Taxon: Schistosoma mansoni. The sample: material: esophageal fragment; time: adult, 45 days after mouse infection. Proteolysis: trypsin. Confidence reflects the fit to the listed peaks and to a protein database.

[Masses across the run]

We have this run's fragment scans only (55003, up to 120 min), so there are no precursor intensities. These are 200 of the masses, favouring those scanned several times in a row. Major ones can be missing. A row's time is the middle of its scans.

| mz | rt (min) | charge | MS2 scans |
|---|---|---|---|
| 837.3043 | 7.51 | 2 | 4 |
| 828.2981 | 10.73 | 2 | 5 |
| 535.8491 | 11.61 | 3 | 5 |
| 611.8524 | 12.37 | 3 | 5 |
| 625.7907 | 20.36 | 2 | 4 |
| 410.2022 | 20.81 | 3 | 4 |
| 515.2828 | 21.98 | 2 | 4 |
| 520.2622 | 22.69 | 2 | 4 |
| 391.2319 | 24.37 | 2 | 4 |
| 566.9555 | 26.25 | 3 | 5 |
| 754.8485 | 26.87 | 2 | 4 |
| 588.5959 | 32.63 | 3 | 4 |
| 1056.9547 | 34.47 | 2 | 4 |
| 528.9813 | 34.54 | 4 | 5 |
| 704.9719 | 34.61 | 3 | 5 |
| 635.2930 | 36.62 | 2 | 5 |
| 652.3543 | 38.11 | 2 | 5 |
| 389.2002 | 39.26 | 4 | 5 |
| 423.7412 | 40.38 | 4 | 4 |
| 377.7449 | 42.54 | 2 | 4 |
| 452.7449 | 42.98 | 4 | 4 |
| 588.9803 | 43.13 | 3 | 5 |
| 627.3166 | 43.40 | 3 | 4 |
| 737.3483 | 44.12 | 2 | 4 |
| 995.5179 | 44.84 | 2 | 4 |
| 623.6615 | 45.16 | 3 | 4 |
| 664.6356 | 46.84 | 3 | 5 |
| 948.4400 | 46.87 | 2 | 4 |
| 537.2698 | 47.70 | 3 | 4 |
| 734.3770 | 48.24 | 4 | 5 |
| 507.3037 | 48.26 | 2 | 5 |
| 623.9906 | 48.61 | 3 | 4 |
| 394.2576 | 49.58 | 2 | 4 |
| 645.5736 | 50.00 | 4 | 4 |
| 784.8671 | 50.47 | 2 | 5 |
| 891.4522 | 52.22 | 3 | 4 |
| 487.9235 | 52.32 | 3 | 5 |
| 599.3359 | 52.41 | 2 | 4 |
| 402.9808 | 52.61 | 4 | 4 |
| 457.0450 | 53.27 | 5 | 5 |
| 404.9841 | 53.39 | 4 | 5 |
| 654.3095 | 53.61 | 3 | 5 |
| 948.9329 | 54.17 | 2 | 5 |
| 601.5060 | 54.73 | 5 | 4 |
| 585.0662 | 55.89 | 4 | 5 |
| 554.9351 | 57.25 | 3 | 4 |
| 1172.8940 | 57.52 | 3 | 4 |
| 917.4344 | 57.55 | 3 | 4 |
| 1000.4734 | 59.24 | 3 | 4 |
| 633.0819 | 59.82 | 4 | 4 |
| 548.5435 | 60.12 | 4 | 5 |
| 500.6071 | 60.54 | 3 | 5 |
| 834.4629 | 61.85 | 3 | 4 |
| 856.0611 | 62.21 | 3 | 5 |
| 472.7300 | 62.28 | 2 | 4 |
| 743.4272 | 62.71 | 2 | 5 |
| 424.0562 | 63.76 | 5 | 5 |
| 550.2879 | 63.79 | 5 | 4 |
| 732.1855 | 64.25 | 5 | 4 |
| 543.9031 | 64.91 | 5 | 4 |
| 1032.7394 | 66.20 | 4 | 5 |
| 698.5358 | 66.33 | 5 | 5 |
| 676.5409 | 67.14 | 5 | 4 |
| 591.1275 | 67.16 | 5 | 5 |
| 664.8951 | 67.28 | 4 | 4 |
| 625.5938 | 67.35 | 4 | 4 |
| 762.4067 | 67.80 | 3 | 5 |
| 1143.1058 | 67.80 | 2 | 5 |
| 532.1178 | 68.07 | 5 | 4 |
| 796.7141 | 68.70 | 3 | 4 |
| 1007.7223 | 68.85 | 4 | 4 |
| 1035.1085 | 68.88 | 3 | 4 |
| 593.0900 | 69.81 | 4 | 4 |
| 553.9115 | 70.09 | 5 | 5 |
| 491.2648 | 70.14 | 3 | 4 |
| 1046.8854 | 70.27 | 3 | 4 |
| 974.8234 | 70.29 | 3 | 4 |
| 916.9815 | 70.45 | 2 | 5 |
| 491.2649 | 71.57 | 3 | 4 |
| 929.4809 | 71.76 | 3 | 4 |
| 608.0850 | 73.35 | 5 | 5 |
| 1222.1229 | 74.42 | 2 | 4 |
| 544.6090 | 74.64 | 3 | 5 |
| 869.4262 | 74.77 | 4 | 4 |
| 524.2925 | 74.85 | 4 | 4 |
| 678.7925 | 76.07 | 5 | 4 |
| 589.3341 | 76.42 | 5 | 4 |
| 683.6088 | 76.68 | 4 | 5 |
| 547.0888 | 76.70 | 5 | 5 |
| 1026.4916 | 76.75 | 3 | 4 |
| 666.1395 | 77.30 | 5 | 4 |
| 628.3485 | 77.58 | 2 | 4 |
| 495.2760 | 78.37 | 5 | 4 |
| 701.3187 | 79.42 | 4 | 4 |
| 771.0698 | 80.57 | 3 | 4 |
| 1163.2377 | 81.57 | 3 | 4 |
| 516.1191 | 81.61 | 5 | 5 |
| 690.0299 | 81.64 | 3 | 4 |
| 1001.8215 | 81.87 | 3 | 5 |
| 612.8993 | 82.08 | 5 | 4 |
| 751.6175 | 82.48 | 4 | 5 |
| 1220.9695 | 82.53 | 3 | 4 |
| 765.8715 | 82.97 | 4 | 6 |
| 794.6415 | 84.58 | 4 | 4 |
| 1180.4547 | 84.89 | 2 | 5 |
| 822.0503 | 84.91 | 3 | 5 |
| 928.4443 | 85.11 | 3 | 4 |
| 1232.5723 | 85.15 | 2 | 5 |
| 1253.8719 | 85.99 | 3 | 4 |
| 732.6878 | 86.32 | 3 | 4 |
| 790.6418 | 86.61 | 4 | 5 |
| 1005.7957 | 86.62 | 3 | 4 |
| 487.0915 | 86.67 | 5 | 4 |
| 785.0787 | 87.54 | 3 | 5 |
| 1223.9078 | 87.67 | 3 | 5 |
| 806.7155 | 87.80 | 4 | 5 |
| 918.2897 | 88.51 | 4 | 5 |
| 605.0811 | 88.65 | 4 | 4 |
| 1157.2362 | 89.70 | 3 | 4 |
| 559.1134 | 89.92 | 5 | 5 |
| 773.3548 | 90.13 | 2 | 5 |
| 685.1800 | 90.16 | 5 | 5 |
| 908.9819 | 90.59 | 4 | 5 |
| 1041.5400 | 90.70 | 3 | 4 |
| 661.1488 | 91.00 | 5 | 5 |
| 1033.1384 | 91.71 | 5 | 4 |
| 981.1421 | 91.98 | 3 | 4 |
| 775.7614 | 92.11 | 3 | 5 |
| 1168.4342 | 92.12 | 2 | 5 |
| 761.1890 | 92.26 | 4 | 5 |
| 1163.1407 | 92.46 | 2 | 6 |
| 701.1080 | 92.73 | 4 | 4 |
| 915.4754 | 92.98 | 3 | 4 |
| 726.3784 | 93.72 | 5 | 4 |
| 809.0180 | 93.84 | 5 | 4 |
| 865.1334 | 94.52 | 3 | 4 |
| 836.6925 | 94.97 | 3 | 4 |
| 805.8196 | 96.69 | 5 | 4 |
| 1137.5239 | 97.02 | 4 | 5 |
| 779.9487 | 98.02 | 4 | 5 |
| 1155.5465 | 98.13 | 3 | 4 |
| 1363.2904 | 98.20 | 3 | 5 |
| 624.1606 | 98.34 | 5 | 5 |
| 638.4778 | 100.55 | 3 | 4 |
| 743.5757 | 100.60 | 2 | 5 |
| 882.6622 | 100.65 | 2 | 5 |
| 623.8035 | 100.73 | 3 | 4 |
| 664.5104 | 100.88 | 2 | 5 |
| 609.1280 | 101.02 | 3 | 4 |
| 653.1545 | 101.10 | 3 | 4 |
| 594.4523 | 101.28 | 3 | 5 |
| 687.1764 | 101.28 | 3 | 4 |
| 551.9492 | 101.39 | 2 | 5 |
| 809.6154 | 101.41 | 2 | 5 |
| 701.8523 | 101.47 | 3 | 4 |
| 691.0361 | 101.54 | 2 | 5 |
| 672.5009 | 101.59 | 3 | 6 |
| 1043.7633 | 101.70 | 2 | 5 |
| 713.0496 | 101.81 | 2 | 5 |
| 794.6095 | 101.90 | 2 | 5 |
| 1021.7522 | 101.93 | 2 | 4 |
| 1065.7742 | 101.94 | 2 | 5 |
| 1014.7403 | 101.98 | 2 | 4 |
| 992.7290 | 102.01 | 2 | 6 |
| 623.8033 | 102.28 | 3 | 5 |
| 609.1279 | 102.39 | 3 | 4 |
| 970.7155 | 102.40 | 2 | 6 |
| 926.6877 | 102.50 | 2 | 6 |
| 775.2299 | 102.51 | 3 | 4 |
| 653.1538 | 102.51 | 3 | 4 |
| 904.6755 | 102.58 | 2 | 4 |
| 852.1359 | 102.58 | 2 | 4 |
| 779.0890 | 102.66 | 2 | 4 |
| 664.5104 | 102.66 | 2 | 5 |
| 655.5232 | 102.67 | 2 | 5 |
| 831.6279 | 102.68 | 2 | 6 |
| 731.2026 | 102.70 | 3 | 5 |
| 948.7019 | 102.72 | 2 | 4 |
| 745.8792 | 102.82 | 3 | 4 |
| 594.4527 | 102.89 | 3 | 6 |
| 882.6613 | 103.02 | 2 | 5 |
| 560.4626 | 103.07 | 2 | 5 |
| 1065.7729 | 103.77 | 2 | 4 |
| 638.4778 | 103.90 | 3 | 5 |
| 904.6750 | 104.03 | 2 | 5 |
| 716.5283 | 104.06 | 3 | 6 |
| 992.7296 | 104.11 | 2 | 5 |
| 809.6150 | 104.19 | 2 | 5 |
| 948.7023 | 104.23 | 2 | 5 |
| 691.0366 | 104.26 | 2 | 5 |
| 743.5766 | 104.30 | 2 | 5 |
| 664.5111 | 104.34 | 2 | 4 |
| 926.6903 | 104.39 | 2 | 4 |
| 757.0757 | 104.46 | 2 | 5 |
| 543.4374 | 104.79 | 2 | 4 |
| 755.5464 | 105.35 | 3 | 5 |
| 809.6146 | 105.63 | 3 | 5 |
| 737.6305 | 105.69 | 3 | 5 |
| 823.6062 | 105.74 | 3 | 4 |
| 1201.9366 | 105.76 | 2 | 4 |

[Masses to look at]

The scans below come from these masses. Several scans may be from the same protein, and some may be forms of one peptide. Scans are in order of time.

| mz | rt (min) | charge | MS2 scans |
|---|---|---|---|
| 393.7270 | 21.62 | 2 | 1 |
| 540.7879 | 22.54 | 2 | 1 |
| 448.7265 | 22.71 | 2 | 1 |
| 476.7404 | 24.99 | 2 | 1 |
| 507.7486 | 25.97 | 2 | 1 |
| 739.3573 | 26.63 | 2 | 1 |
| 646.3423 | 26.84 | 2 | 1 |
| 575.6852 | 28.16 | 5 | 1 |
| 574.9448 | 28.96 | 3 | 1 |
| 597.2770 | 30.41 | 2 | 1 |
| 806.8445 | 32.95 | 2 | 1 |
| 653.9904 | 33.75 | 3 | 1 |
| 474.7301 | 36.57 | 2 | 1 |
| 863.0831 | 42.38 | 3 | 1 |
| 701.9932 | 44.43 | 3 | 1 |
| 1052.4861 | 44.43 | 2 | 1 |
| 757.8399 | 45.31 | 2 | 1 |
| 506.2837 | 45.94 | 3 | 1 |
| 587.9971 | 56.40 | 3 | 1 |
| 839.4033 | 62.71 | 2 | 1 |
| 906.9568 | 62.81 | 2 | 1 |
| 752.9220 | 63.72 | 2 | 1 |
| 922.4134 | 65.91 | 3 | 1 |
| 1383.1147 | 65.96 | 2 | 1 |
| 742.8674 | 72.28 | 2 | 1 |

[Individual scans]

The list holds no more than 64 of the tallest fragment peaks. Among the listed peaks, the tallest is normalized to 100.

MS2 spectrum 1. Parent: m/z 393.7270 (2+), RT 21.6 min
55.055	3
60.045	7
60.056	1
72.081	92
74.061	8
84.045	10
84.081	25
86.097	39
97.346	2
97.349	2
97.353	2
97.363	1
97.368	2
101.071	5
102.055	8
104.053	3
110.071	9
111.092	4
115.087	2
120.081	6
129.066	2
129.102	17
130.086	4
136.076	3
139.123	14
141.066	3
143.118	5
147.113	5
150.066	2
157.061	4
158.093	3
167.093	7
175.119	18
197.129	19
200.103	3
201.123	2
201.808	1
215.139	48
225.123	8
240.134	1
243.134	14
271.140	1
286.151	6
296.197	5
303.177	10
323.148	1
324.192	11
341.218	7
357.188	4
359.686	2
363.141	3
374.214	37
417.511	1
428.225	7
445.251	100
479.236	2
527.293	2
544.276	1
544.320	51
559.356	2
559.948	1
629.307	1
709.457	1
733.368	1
Peak annotations:
- 175.119: y1 +R
- 303.177: y2 +Q
- 374.214: y3 +A
- 445.251: y4 +A
- 544.320: y5 +V
- 243.134: b2 +EL
- 158.093: y1-NH3
- 286.151: y2-NH3
- 357.188: y3-NH3
- 428.225: y4-NH3
- 527.293: y5-NH3
- 225.123: b2-H2O
- 324.192: b3-H2O
- 102.055: a1
- 215.139: a2
- 200.103: int AQ
- 271.140: int AAQ
- 72.081: imm(V)
- 84.045: imm(E-H2O)
- 86.097: imm(L/I)
- 101.071: imm(Q)
Assignment: ELVAAQR, probability 99%

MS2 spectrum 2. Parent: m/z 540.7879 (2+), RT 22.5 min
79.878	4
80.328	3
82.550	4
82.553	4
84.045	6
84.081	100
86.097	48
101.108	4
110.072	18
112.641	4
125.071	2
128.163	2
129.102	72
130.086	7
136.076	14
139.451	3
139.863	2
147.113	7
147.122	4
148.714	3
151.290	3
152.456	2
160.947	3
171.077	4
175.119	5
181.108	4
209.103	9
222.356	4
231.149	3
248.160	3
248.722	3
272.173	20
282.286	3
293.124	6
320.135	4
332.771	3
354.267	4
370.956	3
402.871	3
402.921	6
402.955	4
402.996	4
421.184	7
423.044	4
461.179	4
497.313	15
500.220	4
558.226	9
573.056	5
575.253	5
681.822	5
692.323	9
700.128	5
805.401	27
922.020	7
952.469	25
Peak annotations:
- 147.113: y1 +K
- 248.160: y2 +T
- 692.323: y6
- 805.401: y7 +L
- 952.469: y8 +F
- 129.102: y1-H2O
- 130.086: y1-NH3
- 101.108: a1
- 84.081: imm(K-NH3)
- 86.097: imm(L/I)
Assignment: KFLDNTNTK, probability 99%

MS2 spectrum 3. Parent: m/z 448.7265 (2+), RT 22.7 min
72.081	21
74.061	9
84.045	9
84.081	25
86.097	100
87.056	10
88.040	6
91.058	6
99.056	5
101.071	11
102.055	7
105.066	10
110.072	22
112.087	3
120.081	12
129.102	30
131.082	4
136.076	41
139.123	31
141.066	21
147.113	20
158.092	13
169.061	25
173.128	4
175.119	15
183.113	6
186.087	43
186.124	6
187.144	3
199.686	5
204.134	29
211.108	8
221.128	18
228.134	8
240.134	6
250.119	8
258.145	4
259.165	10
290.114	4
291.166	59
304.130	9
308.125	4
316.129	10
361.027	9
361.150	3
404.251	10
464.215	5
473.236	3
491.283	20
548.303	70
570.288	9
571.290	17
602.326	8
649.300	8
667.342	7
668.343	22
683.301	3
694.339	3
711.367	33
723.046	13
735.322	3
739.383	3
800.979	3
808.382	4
Peak annotations:
- 147.113: y1 +K
- 204.134: y2 +G
- 291.166: y3 +S
- 404.251: y4 +I
- 491.283: y5 +S
- 548.303: y6 +G
- 711.367: y7 +Y
- 186.087: b2 +AN
- 129.102: y1-H2O
- 186.124: y2-H2O
- 694.339: y7-NH3
- 808.382: y8-NH3
- 169.061: b2-NH3
- 158.092: a2
- 240.134: int GSI-H2O
- 258.145: int GSI
- 290.114: int YGS-H2O
- 308.125: int YGS
- 84.081: imm(K-NH3)
- 86.097: imm(L/I)
- 87.056: imm(N)
- 136.076: imm(Y)
Assignment: ANYGSISGK, probability 99%

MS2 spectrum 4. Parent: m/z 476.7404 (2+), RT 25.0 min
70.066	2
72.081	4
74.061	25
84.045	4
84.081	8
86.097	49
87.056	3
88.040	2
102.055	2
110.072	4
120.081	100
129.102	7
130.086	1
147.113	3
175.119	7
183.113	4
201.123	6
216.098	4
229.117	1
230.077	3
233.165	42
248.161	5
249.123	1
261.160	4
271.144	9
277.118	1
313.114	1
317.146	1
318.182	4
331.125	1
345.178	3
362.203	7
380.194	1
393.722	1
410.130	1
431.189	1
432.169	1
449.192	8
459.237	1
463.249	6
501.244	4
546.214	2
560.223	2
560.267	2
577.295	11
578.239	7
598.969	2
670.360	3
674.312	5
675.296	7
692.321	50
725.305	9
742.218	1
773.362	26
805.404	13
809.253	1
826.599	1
Relative to scan 2, the neutral mass is about 128.10 Da lighter. Recurring here: that scan's y1, y2, y6 and y7.
Peak annotations:
- 147.113: y1 +K
- 248.161: y2 +T
- 362.203: y3 +N
- 463.249: y4 +T
- 577.295: y5 +N
- 692.321: y6 +D
- 805.404: y7 +L
- 261.160: b2 +FL
- 129.102: y1-H2O
- 130.086: y1-NH3
- 345.178: y3-NH3
- 560.267: y5-NH3
- 674.312: y6-H2O
- 675.296: y6-NH3
- 233.165: a2
- 201.123: int LD-CO
- 216.098: int NT
- 229.117: int LD
- 230.077: int DN
- 313.114: int DNT-H2O
- 317.146: int TNT
- 331.125: int DNT
- 431.189: int NTNT
- 74.061: imm(T)
- 84.081: imm(K-NH3)
- 86.097: imm(L/I)
- 87.056: imm(N)
- 88.040: imm(D)
- 120.081: imm(F)
Assignment: FLDNTNTK, probability 99%

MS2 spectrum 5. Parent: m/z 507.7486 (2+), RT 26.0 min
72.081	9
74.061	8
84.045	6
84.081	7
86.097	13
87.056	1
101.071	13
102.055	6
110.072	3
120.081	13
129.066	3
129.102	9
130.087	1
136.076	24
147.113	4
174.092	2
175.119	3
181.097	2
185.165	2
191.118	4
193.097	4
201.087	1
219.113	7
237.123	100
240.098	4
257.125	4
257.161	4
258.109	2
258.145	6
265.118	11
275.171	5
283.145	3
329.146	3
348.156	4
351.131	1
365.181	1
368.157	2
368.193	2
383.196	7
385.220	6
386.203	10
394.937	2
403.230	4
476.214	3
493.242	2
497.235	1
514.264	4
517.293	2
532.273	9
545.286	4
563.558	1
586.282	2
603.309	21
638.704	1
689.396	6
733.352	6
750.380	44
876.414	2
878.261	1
Peak annotations:
- 147.113: y1 +K
- 275.171: y2 +Q
- 403.230: y3 +Q
- 532.273: y4 +E
- 603.309: y5 +A
- 750.380: y6 +F
- 265.118: b2 +TY
- 129.102: y1-H2O
- 130.087: y1-NH3
- 257.161: y2-H2O
- 258.145: y2-NH3
- 385.220: y3-H2O
- 386.203: y3-NH3
- 514.264: y4-H2O
- 586.282: y5-NH3
- 733.352: y6-NH3
- 74.061: a1
- 237.123: a2
- 191.118: int FA-CO
- 201.087: int AE
- 219.113: int FA
- 240.098: int EQ-H2O
- 257.125: int QQ
- 258.109: int EQ
- 329.146: int AEQ
- 348.156: int FAE
- 476.214: int FAEQ
- 84.045: imm(E-H2O)
- 84.081: imm(K-NH3)
- 101.071: imm(Q)
- 102.055: imm(E)
- 120.081: imm(F)
- 136.076: imm(Y)
Assignment: TYFAEQQK, probability 99%

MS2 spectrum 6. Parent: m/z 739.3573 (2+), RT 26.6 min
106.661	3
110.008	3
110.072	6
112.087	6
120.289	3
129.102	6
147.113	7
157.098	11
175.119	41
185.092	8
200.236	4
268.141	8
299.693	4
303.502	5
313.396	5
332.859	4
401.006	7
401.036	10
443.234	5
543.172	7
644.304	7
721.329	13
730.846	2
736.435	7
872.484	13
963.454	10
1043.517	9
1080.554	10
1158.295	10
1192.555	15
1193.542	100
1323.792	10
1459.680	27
Peak annotations:
- 175.119: y1 +R
- 721.329: y6
- 963.454: y8 +EL
- 1193.542: y10 +TE
- 644.304: b5
- 1043.517: b9
- 268.141: b2-NH3
- 730.846: prec-NH3(2+)
- 112.087: imm(R-NH3)
Assignment: QRTEELSAQMER, probability 99%

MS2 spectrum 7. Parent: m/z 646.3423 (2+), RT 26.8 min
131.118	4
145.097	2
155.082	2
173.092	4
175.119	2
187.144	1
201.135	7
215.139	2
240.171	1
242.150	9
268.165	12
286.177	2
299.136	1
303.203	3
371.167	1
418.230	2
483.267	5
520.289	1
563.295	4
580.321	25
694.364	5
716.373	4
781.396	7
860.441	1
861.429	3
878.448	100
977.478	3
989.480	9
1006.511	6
Peak annotations:
- 175.119: y1 +R
- 483.267: y5
- 580.321: y6 +P
- 694.364: y7 +N
- 781.396: y8 +S
- 878.448: y9 +P
- 1006.511: y10 +Q
- 173.092: b2 +AT
- 286.177: b3 +I
- 563.295: y6-NH3
- 860.441: y9-H2O
- 861.429: y9-NH3
- 989.480: y10-NH3
- 155.082: b2-H2O
- 268.165: b3-H2O
- 145.097: a2
- 187.144: int TI-CO
- 215.139: int TI
- 242.150: int IQ
- 299.136: int PSN
Assignment: ATIQPSNPPGGPR, probability 99%

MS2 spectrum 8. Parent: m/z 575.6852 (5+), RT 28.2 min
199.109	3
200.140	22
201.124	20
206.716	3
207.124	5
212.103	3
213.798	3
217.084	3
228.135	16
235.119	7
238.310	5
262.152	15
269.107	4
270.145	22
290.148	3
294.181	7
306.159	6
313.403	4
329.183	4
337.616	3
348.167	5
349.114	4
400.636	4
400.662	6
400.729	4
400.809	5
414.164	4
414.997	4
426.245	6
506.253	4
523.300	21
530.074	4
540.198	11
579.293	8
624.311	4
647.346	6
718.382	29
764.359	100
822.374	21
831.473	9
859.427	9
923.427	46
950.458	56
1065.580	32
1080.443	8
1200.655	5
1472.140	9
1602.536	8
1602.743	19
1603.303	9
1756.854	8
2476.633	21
Peak annotations:
- 262.152: y2 +SR
- 647.346: y6
- 718.382: y7 +A
- 831.473: y8 +L
- 1065.580: y10 +PH
Assignment: SASPNSDKKQPADPEEQPHLASANLSR, probability 60%; alternatively another sequence or form, probability 40%
Likely co-fragmented peptide: NLTDQGIM(+15.99)SR (2+, m/z 575.78): b2 228.135, b3 329.183, y5 579.293, y7 822.374, y8 923.427

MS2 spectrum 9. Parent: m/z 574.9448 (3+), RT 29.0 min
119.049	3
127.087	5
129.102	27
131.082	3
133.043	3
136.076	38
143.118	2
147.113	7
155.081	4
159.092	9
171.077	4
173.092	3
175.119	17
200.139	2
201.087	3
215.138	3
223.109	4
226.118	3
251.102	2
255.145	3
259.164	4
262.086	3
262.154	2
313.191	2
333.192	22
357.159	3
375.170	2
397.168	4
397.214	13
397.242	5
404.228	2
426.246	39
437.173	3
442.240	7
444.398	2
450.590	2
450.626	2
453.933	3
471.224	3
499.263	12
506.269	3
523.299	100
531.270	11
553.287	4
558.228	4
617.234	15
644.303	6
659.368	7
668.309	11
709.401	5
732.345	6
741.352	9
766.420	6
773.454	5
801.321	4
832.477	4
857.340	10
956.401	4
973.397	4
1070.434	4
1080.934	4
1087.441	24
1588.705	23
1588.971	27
Peak annotations:
- 175.119: y1 +R
- 426.246: y4 +PGP
- 523.299: y5 +P
- 262.154: y5(2+)
- 251.102: b2 +YS
- 617.234: b5 +DNH
- 801.321: b7 +PS
- 973.397: b9 +AT
- 1087.441: b10 +N
- 255.145: y2-NH3
- 506.269: y5-NH3
- 223.109: a2
- 127.087: int PG-CO
- 155.081: int PG
- 173.092: int AT
- 136.076: imm(Y)
Assignment: YSDNHPSATNIPPGPR, probability 99%

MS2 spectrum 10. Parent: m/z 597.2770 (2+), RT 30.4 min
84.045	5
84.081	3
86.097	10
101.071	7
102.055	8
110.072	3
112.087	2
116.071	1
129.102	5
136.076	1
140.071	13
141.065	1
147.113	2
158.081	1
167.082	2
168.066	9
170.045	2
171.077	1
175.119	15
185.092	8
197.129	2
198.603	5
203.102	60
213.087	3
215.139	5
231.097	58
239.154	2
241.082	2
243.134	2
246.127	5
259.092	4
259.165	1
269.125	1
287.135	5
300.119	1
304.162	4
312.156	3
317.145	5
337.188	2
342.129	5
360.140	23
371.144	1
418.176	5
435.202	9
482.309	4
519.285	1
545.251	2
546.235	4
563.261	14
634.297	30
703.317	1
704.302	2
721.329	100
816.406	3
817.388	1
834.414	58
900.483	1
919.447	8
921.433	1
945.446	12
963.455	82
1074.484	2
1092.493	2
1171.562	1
Relative to scan 6, the neutral mass is about 284.16 Da lighter. Recurring here: scan 6's y1, y6 and y8. Moved by the same mass: scan 6's b5 to 360.140 (b3 here).
Peak annotations:
- 175.119: y1 +R
- 304.162: y2 +E
- 435.202: y3 +M
- 563.261: y4 +Q
- 634.297: y5 +A
- 721.329: y6 +S
- 834.414: y7 +L
- 963.455: y8 +E
- 1092.493: y9 +E
- 231.097: b2 +TE
- 360.140: b3 +E
- 287.135: y2-NH3
- 418.176: y3-NH3
- 545.251: y4-H2O
- 546.235: y4-NH3
- 703.317: y6-H2O
- 704.302: y6-NH3
- 816.406: y7-H2O
- 817.388: y7-NH3
- 945.446: y8-H2O
- 1074.484: y9-H2O
- 213.087: b2-H2O
- 342.129: b3-H2O
- 203.102: a2
- 215.139: int EL-CO
- 241.082: int EE-H2O
- 243.134: int EL
- 259.092: int EE
- 84.045: imm(E-H2O)
- 86.097: imm(L/I)
- 101.071: imm(Q)
- 102.055: imm(E)
- 112.087: imm(R-NH3)
Assignment: TEELSAQMER, probability 99%

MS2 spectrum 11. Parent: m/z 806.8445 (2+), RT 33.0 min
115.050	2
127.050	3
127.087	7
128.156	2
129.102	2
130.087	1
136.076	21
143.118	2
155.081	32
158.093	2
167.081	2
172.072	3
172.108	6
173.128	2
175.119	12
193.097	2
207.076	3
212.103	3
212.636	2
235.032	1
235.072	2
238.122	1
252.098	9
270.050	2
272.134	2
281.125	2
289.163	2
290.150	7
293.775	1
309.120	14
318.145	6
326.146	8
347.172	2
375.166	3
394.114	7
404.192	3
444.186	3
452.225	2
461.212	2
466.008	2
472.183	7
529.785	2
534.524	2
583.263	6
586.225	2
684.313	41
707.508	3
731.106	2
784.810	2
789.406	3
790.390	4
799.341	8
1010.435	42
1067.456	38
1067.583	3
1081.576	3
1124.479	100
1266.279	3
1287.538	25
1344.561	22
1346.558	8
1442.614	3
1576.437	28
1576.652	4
Peak annotations:
- 175.119: y1 +R
- 289.163: y2 +N
- 452.225: y3 +Y
- 583.263: y4 +M
- 684.313: y5 +T
- 799.341: y6 +D
- 1010.435: y8 +PN
- 1067.456: y9 +G
- 1124.479: y10 +G
- 1287.538: y11 +Y
- 1344.561: y12 +G
- 172.072: b2 +GN
- 326.146: b4 +PG
- 158.093: y1-NH3
- 272.134: y2-NH3
- 252.098: b3-NH3
- 309.120: b4-NH3
- 472.183: b5-NH3
- 586.225: b7-NH3
- 115.050: int GG
- 127.087: int PG-CO
- 155.081: int PG
- 212.103: int NP
- 318.145: int PGY
- 375.166: int PGYG
- 136.076: imm(Y)
Assignment: GNPGYGGPNDTMYNR, probability 98%

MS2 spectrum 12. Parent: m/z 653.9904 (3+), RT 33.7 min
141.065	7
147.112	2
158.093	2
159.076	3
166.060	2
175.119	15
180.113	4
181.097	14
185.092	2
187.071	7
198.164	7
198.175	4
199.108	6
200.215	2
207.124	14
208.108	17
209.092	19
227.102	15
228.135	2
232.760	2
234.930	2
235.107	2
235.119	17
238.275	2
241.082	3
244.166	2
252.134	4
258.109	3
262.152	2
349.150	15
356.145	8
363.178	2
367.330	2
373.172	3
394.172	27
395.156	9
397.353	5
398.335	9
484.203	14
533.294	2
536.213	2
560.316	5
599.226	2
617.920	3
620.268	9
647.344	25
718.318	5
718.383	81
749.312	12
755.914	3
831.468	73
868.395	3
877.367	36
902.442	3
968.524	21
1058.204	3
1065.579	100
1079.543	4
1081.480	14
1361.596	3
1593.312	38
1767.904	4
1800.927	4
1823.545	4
Peak annotations:
- 175.119: y1 +R
- 262.152: y2 +S
- 560.316: y5 +ANL
- 647.344: y6 +S
- 718.383: y7 +A
- 831.468: y8 +L
- 968.524: y9 +H
- 1065.579: y10 +P
- 533.294: y10(2+)
- 158.093: y1-NH3
- 208.108: b2-H2O
- 209.092: b2-NH3
- 394.172: b4-H2O
- 395.156: b4-NH3
- 620.268: b6-H2O
- 749.312: b7-H2O
- 877.367: b8-H2O
- 141.065: int AS-H2O
- 159.076: int AS
- 187.071: int AD
- 199.108: int PE-CO
- 207.124: int PH-CO
- 227.102: int PE
- 228.135: int NL
- 235.119: int PH
- 258.109: int EQ
- 356.145: int PEE
- 363.178: int QPH
- 484.203: int PEEQ
- 718.318: int PEEQPH
Assignment: QPADPEEQPHLASANLSR, probability 90%

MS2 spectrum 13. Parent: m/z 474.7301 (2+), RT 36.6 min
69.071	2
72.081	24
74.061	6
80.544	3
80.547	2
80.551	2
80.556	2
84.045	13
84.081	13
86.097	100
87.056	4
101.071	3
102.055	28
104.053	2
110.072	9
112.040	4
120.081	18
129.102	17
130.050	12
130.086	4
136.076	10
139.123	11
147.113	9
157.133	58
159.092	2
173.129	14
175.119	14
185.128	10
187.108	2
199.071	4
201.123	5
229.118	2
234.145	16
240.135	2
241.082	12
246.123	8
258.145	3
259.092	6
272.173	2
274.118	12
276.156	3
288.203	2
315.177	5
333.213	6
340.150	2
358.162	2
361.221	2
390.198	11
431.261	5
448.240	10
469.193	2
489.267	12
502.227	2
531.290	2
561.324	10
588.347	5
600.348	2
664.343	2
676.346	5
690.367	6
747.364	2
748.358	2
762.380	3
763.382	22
Peak annotations:
- 147.113: y1 +K
- 234.145: y2 +S
- 333.213: y3 +V
- 448.240: y4 +D
- 561.324: y5 +I
- 690.367: y6 +E
- 130.050: b1 +(+42.01)-S
- 259.092: b2 +E
- 129.102: y1-H2O
- 130.086: y1-NH3
- 241.082: b2-H2O
- 102.055: a1
- 187.108: int VS
- 201.123: int ID-CO
- 229.118: int ID
- 340.150: int EID-H2O
- 358.162: int EID
- 72.081: imm(V)
- 84.045: imm(E-H2O)
- 84.081: imm(K-NH3)
- 86.097: imm(L/I)
Assignment: (+42.01)-SEEIDVSK, probability 99%

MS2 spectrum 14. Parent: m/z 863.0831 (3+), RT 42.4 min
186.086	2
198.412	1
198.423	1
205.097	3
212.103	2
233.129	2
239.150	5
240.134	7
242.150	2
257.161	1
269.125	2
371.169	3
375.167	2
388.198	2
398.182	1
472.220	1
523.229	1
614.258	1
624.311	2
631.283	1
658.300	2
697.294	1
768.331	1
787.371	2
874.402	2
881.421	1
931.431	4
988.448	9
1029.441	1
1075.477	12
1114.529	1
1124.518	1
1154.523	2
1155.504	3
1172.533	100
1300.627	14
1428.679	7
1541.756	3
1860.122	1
Peak annotations:
- 624.311: y5
- 787.371: y6 +Y
- 874.402: y7 +S
- 931.431: y8 +G
- 988.448: y9 +G
- 1075.477: y10 +S
- 1172.533: y11 +P
- 1300.627: y12 +K
- 1428.679: y13 +Q
- 1541.756: y14 +L
- 205.097: b2 +FG
- 1154.523: y11-H2O
- 1155.504: y11-NH3
- 398.182: b5-H2O
- 658.300: b7-H2O
- 1029.441: b11-NH3
- 186.086: int NA
- 212.103: int GGP
- 242.150: int LQ
- 257.161: int QK
- 269.125: int GGPG
- 371.169: int NANA
- 375.167: int PYN
- 631.283: int PYNANA
Assignment: FGGPGPYNANALQKPSGGSYSAYQR, probability 90%

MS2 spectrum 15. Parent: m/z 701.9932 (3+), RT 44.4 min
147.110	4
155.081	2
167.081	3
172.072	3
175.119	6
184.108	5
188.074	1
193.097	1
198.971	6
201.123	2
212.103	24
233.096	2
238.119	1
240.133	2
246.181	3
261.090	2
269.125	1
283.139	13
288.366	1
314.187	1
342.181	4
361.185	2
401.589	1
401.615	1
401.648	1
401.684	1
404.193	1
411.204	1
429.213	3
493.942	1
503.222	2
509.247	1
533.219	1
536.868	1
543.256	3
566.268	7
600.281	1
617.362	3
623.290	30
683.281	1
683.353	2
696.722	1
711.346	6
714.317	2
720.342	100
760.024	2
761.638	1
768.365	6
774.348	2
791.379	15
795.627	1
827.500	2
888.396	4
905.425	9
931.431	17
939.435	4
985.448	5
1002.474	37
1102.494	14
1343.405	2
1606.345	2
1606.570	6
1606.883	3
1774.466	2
Peak annotations:
- 175.119: y1 +R
- 509.247: y4 +GYN
- 566.268: y5 +G
- 623.290: y6 +G
- 720.342: y7 +P
- 791.379: y8 +A
- 905.425: y9 +N
- 1002.474: y10 +P
- 172.072: b2 +GN
- 269.125: b3 +P
- 600.281: b6 +PFS
- 714.317: b8 +GG
- 939.435: b11 +PAG
- 1102.494: b12 +Y
- 774.348: y8-NH3
- 888.396: y9-NH3
- 985.448: y10-NH3
- 155.081: int GP
- 184.108: int NP-CO
- 212.103: int NP
- 283.139: int PNA
- 342.181: int PPF
- 429.213: int PPFS
- 543.256: int PPFSGG
Assignment: GNPPFSGGPAGYPNAPGGGYNR, probability 99%

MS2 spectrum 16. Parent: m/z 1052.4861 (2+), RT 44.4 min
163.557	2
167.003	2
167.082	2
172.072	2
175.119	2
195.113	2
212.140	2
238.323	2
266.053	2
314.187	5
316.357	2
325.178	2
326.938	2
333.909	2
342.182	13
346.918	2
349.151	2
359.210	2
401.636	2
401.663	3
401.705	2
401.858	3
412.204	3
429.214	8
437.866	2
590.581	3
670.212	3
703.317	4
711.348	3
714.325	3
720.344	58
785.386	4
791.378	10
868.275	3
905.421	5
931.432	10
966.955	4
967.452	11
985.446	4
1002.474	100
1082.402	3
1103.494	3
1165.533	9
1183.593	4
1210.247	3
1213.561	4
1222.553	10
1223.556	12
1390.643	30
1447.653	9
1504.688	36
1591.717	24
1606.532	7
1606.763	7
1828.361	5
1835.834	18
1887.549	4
The same neutral mass as scan 15, in a different charge state and at about the same time. The peaks in common include scan 15's b2, b8, y1, y7, y8, y9 and y10.
Peak annotations:
- 175.119: y1 +R
- 720.344: y7
- 791.378: y8 +A
- 905.421: y9 +N
- 1002.474: y10 +P
- 1165.533: y11 +Y
- 1222.553: y12 +G
- 1390.643: y14 +PA
- 1447.653: y15 +G
- 1504.688: y16 +G
- 1591.717: y17 +S
- 1835.834: y19 +PF
- 966.955: y20(2+) +P
- 172.072: b2 +GN
- 714.325: b8
- 703.317: y7-NH3
- 985.446: y10-NH3
- 349.151: b4-NH3
- 195.113: int PP
- 342.182: int PPF
- 429.214: int PPFS
- 1223.556: y12 13C
Assignment: GNPPFSGGPAGYPNAPGGGYNR, probability 99%

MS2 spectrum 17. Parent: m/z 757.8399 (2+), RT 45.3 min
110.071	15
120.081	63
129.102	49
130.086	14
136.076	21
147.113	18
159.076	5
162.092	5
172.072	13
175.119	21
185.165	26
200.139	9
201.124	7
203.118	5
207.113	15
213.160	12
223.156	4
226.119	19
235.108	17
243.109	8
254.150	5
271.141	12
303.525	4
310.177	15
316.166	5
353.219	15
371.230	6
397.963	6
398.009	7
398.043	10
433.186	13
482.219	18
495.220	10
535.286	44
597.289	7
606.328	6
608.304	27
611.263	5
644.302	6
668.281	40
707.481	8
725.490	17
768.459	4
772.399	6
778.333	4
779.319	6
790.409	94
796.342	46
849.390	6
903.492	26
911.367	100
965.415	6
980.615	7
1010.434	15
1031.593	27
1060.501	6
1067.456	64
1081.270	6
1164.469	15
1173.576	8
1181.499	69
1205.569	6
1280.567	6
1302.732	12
Peak annotations:
- 175.119: y1 +R
- 482.219: y3 +C(+57.02)F
- 611.263: y4 +E
- 668.281: y5 +G
- 796.342: y6 +Q
- 911.367: y7 +D
- 1010.434: y8 +V
- 1067.456: y9 +G
- 1181.499: y10 +N
- 1280.567: y11 +V
- 235.108: b2 +FS
- 778.333: y6-H2O
- 779.319: y6-NH3
- 1164.469: y10-NH3
- 316.166: b3-H2O
- 207.113: a2
- 172.072: int NG
- 271.141: int VNG
- 120.081: imm(F)
Assignment: FSVNGVDQGEC(+57.02)FR, probability 99%

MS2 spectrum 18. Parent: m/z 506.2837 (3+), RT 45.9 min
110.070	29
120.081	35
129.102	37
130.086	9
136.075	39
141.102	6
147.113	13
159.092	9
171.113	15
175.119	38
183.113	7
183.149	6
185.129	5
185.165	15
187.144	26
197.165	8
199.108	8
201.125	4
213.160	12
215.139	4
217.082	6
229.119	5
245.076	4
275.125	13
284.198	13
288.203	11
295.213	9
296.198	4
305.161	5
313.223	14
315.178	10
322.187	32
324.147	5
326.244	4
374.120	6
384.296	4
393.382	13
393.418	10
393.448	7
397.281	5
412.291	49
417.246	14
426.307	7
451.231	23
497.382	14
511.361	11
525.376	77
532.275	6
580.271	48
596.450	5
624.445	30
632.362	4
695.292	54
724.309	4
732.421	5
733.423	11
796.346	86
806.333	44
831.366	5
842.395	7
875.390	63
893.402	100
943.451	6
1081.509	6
Peak annotations:
- 175.119: y1 +R
- 322.187: y2 +F
- 451.231: y3 +E
- 580.271: y4 +E
- 695.292: y5 +D
- 796.346: y6 +T
- 893.402: y7 +P
- 313.223: b3 +KAI
- 412.291: b4 +V
- 525.376: b5 +I
- 624.445: b6 +V
- 305.161: y2-NH3
- 875.390: y7-H2O
- 183.113: b2-NH3
- 295.213: b3-H2O
- 296.198: b3-NH3
- 384.296: a4
- 497.382: a5
- 596.450: a6
- 171.113: int PT-CO
- 185.129: int AI
- 185.165: int IV-CO
- 199.108: int PT
- 213.160: int IV
- 217.082: int TD
- 245.076: int DE
- 284.198: int AIV
- 326.244: int IVI
- 374.120: int DEE
- 397.281: int AIVI
- 120.081: imm(F)
Assignment: KAIVIVPTDEEFR, probability 99%

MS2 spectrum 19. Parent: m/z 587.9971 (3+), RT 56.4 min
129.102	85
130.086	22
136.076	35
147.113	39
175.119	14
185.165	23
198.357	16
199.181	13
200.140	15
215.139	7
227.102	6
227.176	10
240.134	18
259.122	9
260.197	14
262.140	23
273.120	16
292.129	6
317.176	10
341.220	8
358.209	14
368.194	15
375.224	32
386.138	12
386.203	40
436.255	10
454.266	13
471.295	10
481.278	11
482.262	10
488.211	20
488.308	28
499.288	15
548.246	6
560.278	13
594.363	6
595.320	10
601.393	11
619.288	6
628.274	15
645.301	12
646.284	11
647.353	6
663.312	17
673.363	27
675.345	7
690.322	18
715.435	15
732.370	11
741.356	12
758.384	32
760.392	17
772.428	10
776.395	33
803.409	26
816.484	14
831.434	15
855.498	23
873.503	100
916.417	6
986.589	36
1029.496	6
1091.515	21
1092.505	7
Peak annotations:
- 147.113: y1 +K
- 262.140: y2 +D
- 375.224: y3 +L
- 488.308: y4 +I
- 601.393: y5 +L
- 715.435: y6 +N
- 816.484: y7 +T
- 873.503: y8 +G
- 986.589: y9 +L
- 386.203: b3 +EKQ
- 663.312: b5 +YN
- 776.395: b6 +I
- 129.102: y1-H2O
- 130.086: y1-NH3
- 855.498: y8-H2O
- 240.134: b2-H2O
- 368.194: b3-H2O
- 645.301: b5-H2O
- 646.284: b5-NH3
- 758.384: b6-H2O
- 358.209: a3
- 199.181: int IL-CO
- 227.176: int IL
- 273.120: int GTN
- 292.129: int QY
- 341.220: int NIL
- 136.076: imm(Y)
Assignment: EKQYNILGTNLILDK, probability 99%

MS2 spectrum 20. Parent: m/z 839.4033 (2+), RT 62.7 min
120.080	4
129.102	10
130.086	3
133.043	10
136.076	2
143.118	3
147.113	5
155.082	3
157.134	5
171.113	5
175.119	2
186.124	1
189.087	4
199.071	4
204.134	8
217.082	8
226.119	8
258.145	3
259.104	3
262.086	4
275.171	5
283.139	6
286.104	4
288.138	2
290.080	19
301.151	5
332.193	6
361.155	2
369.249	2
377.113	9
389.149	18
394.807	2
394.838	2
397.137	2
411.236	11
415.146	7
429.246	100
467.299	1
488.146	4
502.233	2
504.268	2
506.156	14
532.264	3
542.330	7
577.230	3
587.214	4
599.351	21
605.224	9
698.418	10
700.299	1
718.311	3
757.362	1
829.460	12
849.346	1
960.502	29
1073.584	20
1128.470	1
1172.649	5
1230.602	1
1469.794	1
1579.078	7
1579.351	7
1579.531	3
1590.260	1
Peak annotations:
- 147.113: y1 +K
- 204.134: y2 +G
- 275.171: y3 +A
- 332.193: y4 +G
- 429.246: y5 +P
- 542.330: y6 +L
- 599.351: y7 +G
- 698.418: y8 +V
- 829.460: y9 +M
- 960.502: y10 +M
- 1073.584: y11 +I
- 1172.649: y12 +V
- 217.082: b2 +SE
- 377.113: b3 +C(+57.02)
- 506.156: b4 +E
- 605.224: b5 +V
- 718.311: b6 +I
- 849.346: b7 +M
- 129.102: y1-H2O
- 130.086: y1-NH3
- 186.124: y2-H2O
- 258.145: y3-NH3
- 199.071: b2-H2O
- 488.146: b4-H2O
- 587.214: b5-H2O
- 700.299: b6-H2O
- 189.087: a2
- 577.230: a5
- 143.118: int GL-CO
- 155.082: int PG
- 171.113: int GL
- 226.119: int PGA
- 262.086: int EC(+57.02)-CO
- 283.139: int PGAG
- 288.138: int MVG
- 290.080: int EC(+57.02)
- 389.149: int C(+57.02)EV
- 502.233: int C(+57.02)EVI
- 133.043: imm(C(cam))
Assignment: SEC(+57.02)EVIMMVGLPGAGK, probability 99%

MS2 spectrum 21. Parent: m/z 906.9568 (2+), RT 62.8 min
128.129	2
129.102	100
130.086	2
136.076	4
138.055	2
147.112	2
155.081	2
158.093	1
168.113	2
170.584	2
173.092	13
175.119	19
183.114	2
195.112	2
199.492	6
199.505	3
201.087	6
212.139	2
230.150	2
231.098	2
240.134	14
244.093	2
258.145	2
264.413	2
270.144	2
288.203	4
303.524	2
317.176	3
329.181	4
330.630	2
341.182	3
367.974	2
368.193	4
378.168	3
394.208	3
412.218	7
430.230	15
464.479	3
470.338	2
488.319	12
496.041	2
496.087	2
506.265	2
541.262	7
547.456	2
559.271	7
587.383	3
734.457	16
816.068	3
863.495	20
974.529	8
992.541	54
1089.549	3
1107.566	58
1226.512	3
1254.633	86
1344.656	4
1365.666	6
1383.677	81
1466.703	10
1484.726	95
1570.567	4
Peak annotations:
- 175.119: y1 +R
- 288.203: y2 +L
- 488.319: y4 +SL
- 587.383: y5 +V
- 734.457: y6 +F
- 863.495: y7 +E
- 992.541: y8 +E
- 1107.566: y9 +D
- 1254.633: y10 +F
- 1383.677: y11 +E
- 1484.726: y12 +T
- 201.087: b2 +AE
- 329.181: b3 +K
- 430.230: b4 +T
- 559.271: b5 +E
- 1226.512: b10
- 158.093: y1-NH3
- 974.529: y8-H2O
- 1089.549: y9-H2O
- 1365.666: y11-H2O
- 1466.703: y12-H2O
- 412.218: b4-H2O
- 541.262: b5-H2O
- 173.092: a2
- 212.139: int KT-H2O
- 230.150: int KT
- 231.098: int TE
- 240.134: int EK-H2O
- 258.145: int EK
- 378.168: int TEF
Assignment: AEKTEFDEEFVSLLR, probability 99%

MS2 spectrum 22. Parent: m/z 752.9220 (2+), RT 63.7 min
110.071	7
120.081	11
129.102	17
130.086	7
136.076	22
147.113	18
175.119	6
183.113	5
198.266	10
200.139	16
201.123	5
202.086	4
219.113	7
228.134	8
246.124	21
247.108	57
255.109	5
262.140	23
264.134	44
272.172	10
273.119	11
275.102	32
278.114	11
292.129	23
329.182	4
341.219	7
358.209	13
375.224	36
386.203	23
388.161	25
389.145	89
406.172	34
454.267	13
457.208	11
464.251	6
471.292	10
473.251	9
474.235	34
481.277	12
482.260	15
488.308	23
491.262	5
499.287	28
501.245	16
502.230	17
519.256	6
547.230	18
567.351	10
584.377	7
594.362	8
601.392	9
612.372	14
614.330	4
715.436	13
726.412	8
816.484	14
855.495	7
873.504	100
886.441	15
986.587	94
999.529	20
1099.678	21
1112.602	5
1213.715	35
Against scan 19, the neutral mass is about 257.14 Da lighter. The peaks in common include that scan's y2, y3, y4, y5, y6, y7, y8 and y9. Moved by the same mass: scan 19's b5 to 406.172 (b3 here), b6 to 519.256 (b4 here).
Peak annotations:
- 147.113: y1 +K
- 262.140: y2 +D
- 375.224: y3 +L
- 488.308: y4 +I
- 601.392: y5 +L
- 715.436: y6 +N
- 816.484: y7 +T
- 873.504: y8 +G
- 986.587: y9 +L
- 1099.678: y10 +I
- 1213.715: y11 +N
- 292.129: b2 +QY
- 406.172: b3 +N
- 519.256: b4 +I
- 129.102: y1-H2O
- 130.086: y1-NH3
- 855.495: y8-H2O
- 275.102: b2-NH3
- 388.161: b3-H2O
- 389.145: b3-NH3
- 501.245: b4-H2O
- 502.230: b4-NH3
- 614.330: b5-H2O
- 886.441: b8-H2O
- 999.529: b9-H2O
- 1112.602: b10-H2O
- 264.134: a2
- 491.262: a4
- 200.139: int NI-CO
- 228.134: int NI
- 255.109: int GTN-H2O
- 273.119: int GTN
- 278.114: int YN
- 329.182: int TNL
- 341.219: int NIL
- 386.203: int LGTN
- 136.076: imm(Y)
Assignment: QYNILGTNLILDK, probability 99%

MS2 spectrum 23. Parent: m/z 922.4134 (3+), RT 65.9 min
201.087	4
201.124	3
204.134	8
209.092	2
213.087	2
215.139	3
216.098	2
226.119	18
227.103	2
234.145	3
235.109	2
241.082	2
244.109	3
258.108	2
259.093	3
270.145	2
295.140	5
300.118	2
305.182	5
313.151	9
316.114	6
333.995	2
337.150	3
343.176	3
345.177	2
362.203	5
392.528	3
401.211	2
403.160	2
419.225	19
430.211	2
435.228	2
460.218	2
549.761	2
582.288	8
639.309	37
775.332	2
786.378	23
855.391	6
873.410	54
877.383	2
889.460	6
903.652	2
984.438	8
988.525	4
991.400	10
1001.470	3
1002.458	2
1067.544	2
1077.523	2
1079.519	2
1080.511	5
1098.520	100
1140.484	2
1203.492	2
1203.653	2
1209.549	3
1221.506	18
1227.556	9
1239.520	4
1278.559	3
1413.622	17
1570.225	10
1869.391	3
Peak annotations:
- 204.134: y2 +GK
- 305.182: y3 +T
- 362.203: y4 +G
- 419.225: y5 +G
- 582.288: y6 +Y
- 639.309: y7 +G
- 786.378: y8 +F
- 873.410: y9 +S
- 1001.470: y10 +Q
- 1098.520: y11 +P
- 549.761: y11(2+)
- 1227.556: y12 +E
- 1413.622: y14 +GE
- 343.176: b3 +VGW
- 430.211: b4 +S
- 775.332: b7 +TED
- 991.400: b9 +TD
- 1239.520: b11 +FT
- 345.177: y4-NH3
- 401.211: y5-H2O
- 984.438: y10-NH3
- 1080.511: y11-H2O
- 1209.549: y12-H2O
- 1221.506: b11-H2O
- 209.092: int EP-H2O
- 215.139: int TL
- 216.098: int QS
- 226.119: int PQ
- 227.103: int EP
- 235.109: int SF
- 241.082: int EE-H2O
- 244.109: int GW
- 259.093: int EE
- 295.140: int PQS-H2O
- 313.151: int PQS
- 316.114: int GEE
- 460.218: int PQSF
Assignment: VGWSTEDTDFTLGEEPQSFGYGGTGK, probability 99%

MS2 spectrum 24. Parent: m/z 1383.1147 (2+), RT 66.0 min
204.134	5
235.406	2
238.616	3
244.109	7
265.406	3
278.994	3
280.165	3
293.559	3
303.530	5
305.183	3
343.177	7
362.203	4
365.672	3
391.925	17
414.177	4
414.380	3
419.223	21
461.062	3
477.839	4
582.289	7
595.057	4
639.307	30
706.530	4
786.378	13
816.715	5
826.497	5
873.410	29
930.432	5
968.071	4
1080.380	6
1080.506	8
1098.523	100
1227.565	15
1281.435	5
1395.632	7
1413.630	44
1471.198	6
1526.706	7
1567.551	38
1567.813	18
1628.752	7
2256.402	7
Same neutral mass as scan 23, in a different charge state and at about the same time. Shared peaks include scan 23's y5, y6, y7, y8, y9, y11, y12 and y14.
Peak annotations:
- 204.134: y2 +GK
- 305.183: y3 +T
- 362.203: y4 +G
- 419.223: y5 +G
- 582.289: y6 +Y
- 639.307: y7 +G
- 786.378: y8 +F
- 873.410: y9 +S
- 1098.523: y11 +PQ
- 1227.565: y12 +E
- 1413.630: y14 +GE
- 1526.706: y15 +L
- 343.177: b3 +VGW
- 1080.506: y11-H2O
- 244.109: int GW
Assignment: VGWSTEDTDFTLGEEPQSFGYGGTGK, probability 99%

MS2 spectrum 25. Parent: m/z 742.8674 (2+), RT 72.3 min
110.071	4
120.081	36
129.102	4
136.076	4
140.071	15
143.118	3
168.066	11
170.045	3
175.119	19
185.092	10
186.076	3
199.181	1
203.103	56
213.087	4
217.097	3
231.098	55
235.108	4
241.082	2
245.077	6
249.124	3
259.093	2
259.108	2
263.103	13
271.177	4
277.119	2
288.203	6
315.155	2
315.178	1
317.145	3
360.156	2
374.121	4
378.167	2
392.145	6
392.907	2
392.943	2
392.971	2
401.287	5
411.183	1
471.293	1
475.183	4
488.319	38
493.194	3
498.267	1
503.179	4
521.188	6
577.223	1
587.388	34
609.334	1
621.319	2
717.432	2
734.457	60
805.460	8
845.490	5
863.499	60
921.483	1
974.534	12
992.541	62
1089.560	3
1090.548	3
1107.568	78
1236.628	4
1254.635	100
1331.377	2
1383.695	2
Against scan 21, this peptide measures about 328.18 Da lighter. Shared peaks include scan 21's y2, y4, y5, y6, y7, y8, y9 and y10. Shifted by that mass: that scan's b5 to 231.098 (b2 here).
Peak annotations:
- 175.119: y1 +R
- 288.203: y2 +L
- 401.287: y3 +L
- 488.319: y4 +S
- 587.388: y5 +V
- 734.457: y6 +F
- 863.499: y7 +E
- 992.541: y8 +E
- 1107.568: y9 +D
- 1254.635: y10 +F
- 231.098: b2 +TE
- 378.167: b3 +F
- 493.194: b4 +D
- 271.177: y2-NH3
- 471.293: y4-NH3
- 717.432: y6-NH3
- 845.490: y7-H2O
- 974.534: y8-H2O
- 1089.560: y9-H2O
- 1090.548: y9-NH3
- 1236.628: y10-H2O
- 213.087: b2-H2O
- 360.156: b3-H2O
- 475.183: b4-H2O
- 203.103: a2
- 235.108: int FD-CO
- 241.082: int EE-H2O
- 245.077: int DE
- 249.124: int EF-CO
- 259.093: int EE
- 259.108: int EF-H2O
- 263.103: int FD
- 277.119: int EF
- 374.121: int DEE
- 392.145: int EFD
- 521.188: int EFDE
- 120.081: imm(F)
Assignment: TEFDEEFVSLLR, probability 99%

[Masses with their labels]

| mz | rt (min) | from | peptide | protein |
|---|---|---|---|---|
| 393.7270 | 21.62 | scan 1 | ELVAAQR | Putative endophilin B1 (A0A3Q0KS21) |
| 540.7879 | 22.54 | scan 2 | KFLDNTNTK | Putative endophilin B1 (A0A3Q0KS21) |
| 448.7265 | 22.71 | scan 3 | ANYGSISGK | Uncharacterized protein (A0A5K4FCX7) |
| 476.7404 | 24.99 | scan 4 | FLDNTNTK | Putative endophilin B1 (A0A3Q0KS21) |
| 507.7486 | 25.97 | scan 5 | TYFAEQQK | Uncharacterized protein (A0A5K4FCX7) |
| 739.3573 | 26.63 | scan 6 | QRTEELSAQMER | Putative endophilin B1 (A0A3Q0KS21) |
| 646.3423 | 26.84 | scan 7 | ATIQPSNPPGGPR | Uncharacterized protein (A0A5K4FCX7) |
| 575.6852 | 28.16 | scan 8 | SASPNSDKKQPADPEEQPHLASANLSR (uncertain) | Uncharacterized protein (A0A5K4FCX7), if the peptide is right |
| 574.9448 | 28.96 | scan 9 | YSDNHPSATNIPPGPR | Uncharacterized protein (A0A5K4FCX7) |
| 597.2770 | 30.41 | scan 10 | TEELSAQMER | Putative endophilin B1 (A0A3Q0KS21) |
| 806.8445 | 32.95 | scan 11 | GNPGYGGPNDTMYNR | Uncharacterized protein (A0A5K4FCX7) |
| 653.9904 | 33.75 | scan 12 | QPADPEEQPHLASANLSR | Uncharacterized protein (A0A5K4FCX7) |
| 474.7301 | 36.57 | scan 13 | (+42.01)-SEEIDVSK | Uncharacterized protein (A0A5K4FCX7) |
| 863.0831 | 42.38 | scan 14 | FGGPGPYNANALQKPSGGSYSAYQR | Uncharacterized protein (A0A5K4FCX7) |
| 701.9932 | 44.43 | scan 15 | GNPPFSGGPAGYPNAPGGGYNR | Uncharacterized protein (A0A5K4FCX7) |
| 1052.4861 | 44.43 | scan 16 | GNPPFSGGPAGYPNAPGGGYNR | Uncharacterized protein (A0A5K4FCX7) |
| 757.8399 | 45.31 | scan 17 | FSVNGVDQGEC(+57.02)FR | Uncharacterized protein (A0A5K4FCX7) |
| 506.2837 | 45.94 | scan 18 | KAIVIVPTDEEFR | Uncharacterized protein (A0A5K4FCX7) |
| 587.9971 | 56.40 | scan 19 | EKQYNILGTNLILDK | Uncharacterized protein (A0A5K4FCX7) |
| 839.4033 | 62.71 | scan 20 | SEC(+57.02)EVIMMVGLPGAGK | Uncharacterized protein (A0A5K4FCX7) |
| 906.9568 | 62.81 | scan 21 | AEKTEFDEEFVSLLR | Putative endophilin B1 (A0A3Q0KS21) |
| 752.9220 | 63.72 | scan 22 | QYNILGTNLILDK | Uncharacterized protein (A0A5K4FCX7) |
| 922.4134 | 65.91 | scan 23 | VGWSTEDTDFTLGEEPQSFGYGGTGK | Uncharacterized protein (A0A5K4FCX7) |
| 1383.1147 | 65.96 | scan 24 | VGWSTEDTDFTLGEEPQSFGYGGTGK | Uncharacterized protein (A0A5K4FCX7) |
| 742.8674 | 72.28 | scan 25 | TEFDEEFVSLLR | Putative endophilin B1 (A0A3Q0KS21) |

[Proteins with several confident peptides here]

- Scans 1, 2, 4, 6, 10, 21 and 25: 7 peptides of Putative endophilin B1 (A0A3Q0KS21). These scans cover residues 3-11, 26-40, 228-234 and 242-253 of its 255 residues.
- Scans 3, 5, 7, 9, 11, 12, 13, 14, 15, 16, 17, 18, 19, 20, 22, 23 and 24: 15 peptides of Uncharacterized protein (A0A5K4FCX7). These scans cover residues 2-9, 52-69, 204-212, 241-266, 301-313, 383-406, 411-425, 491-503, 733-747, 891-937, 1030-1045 and 1085-1097 of its 1369 residues. Scan 8 may belong here too.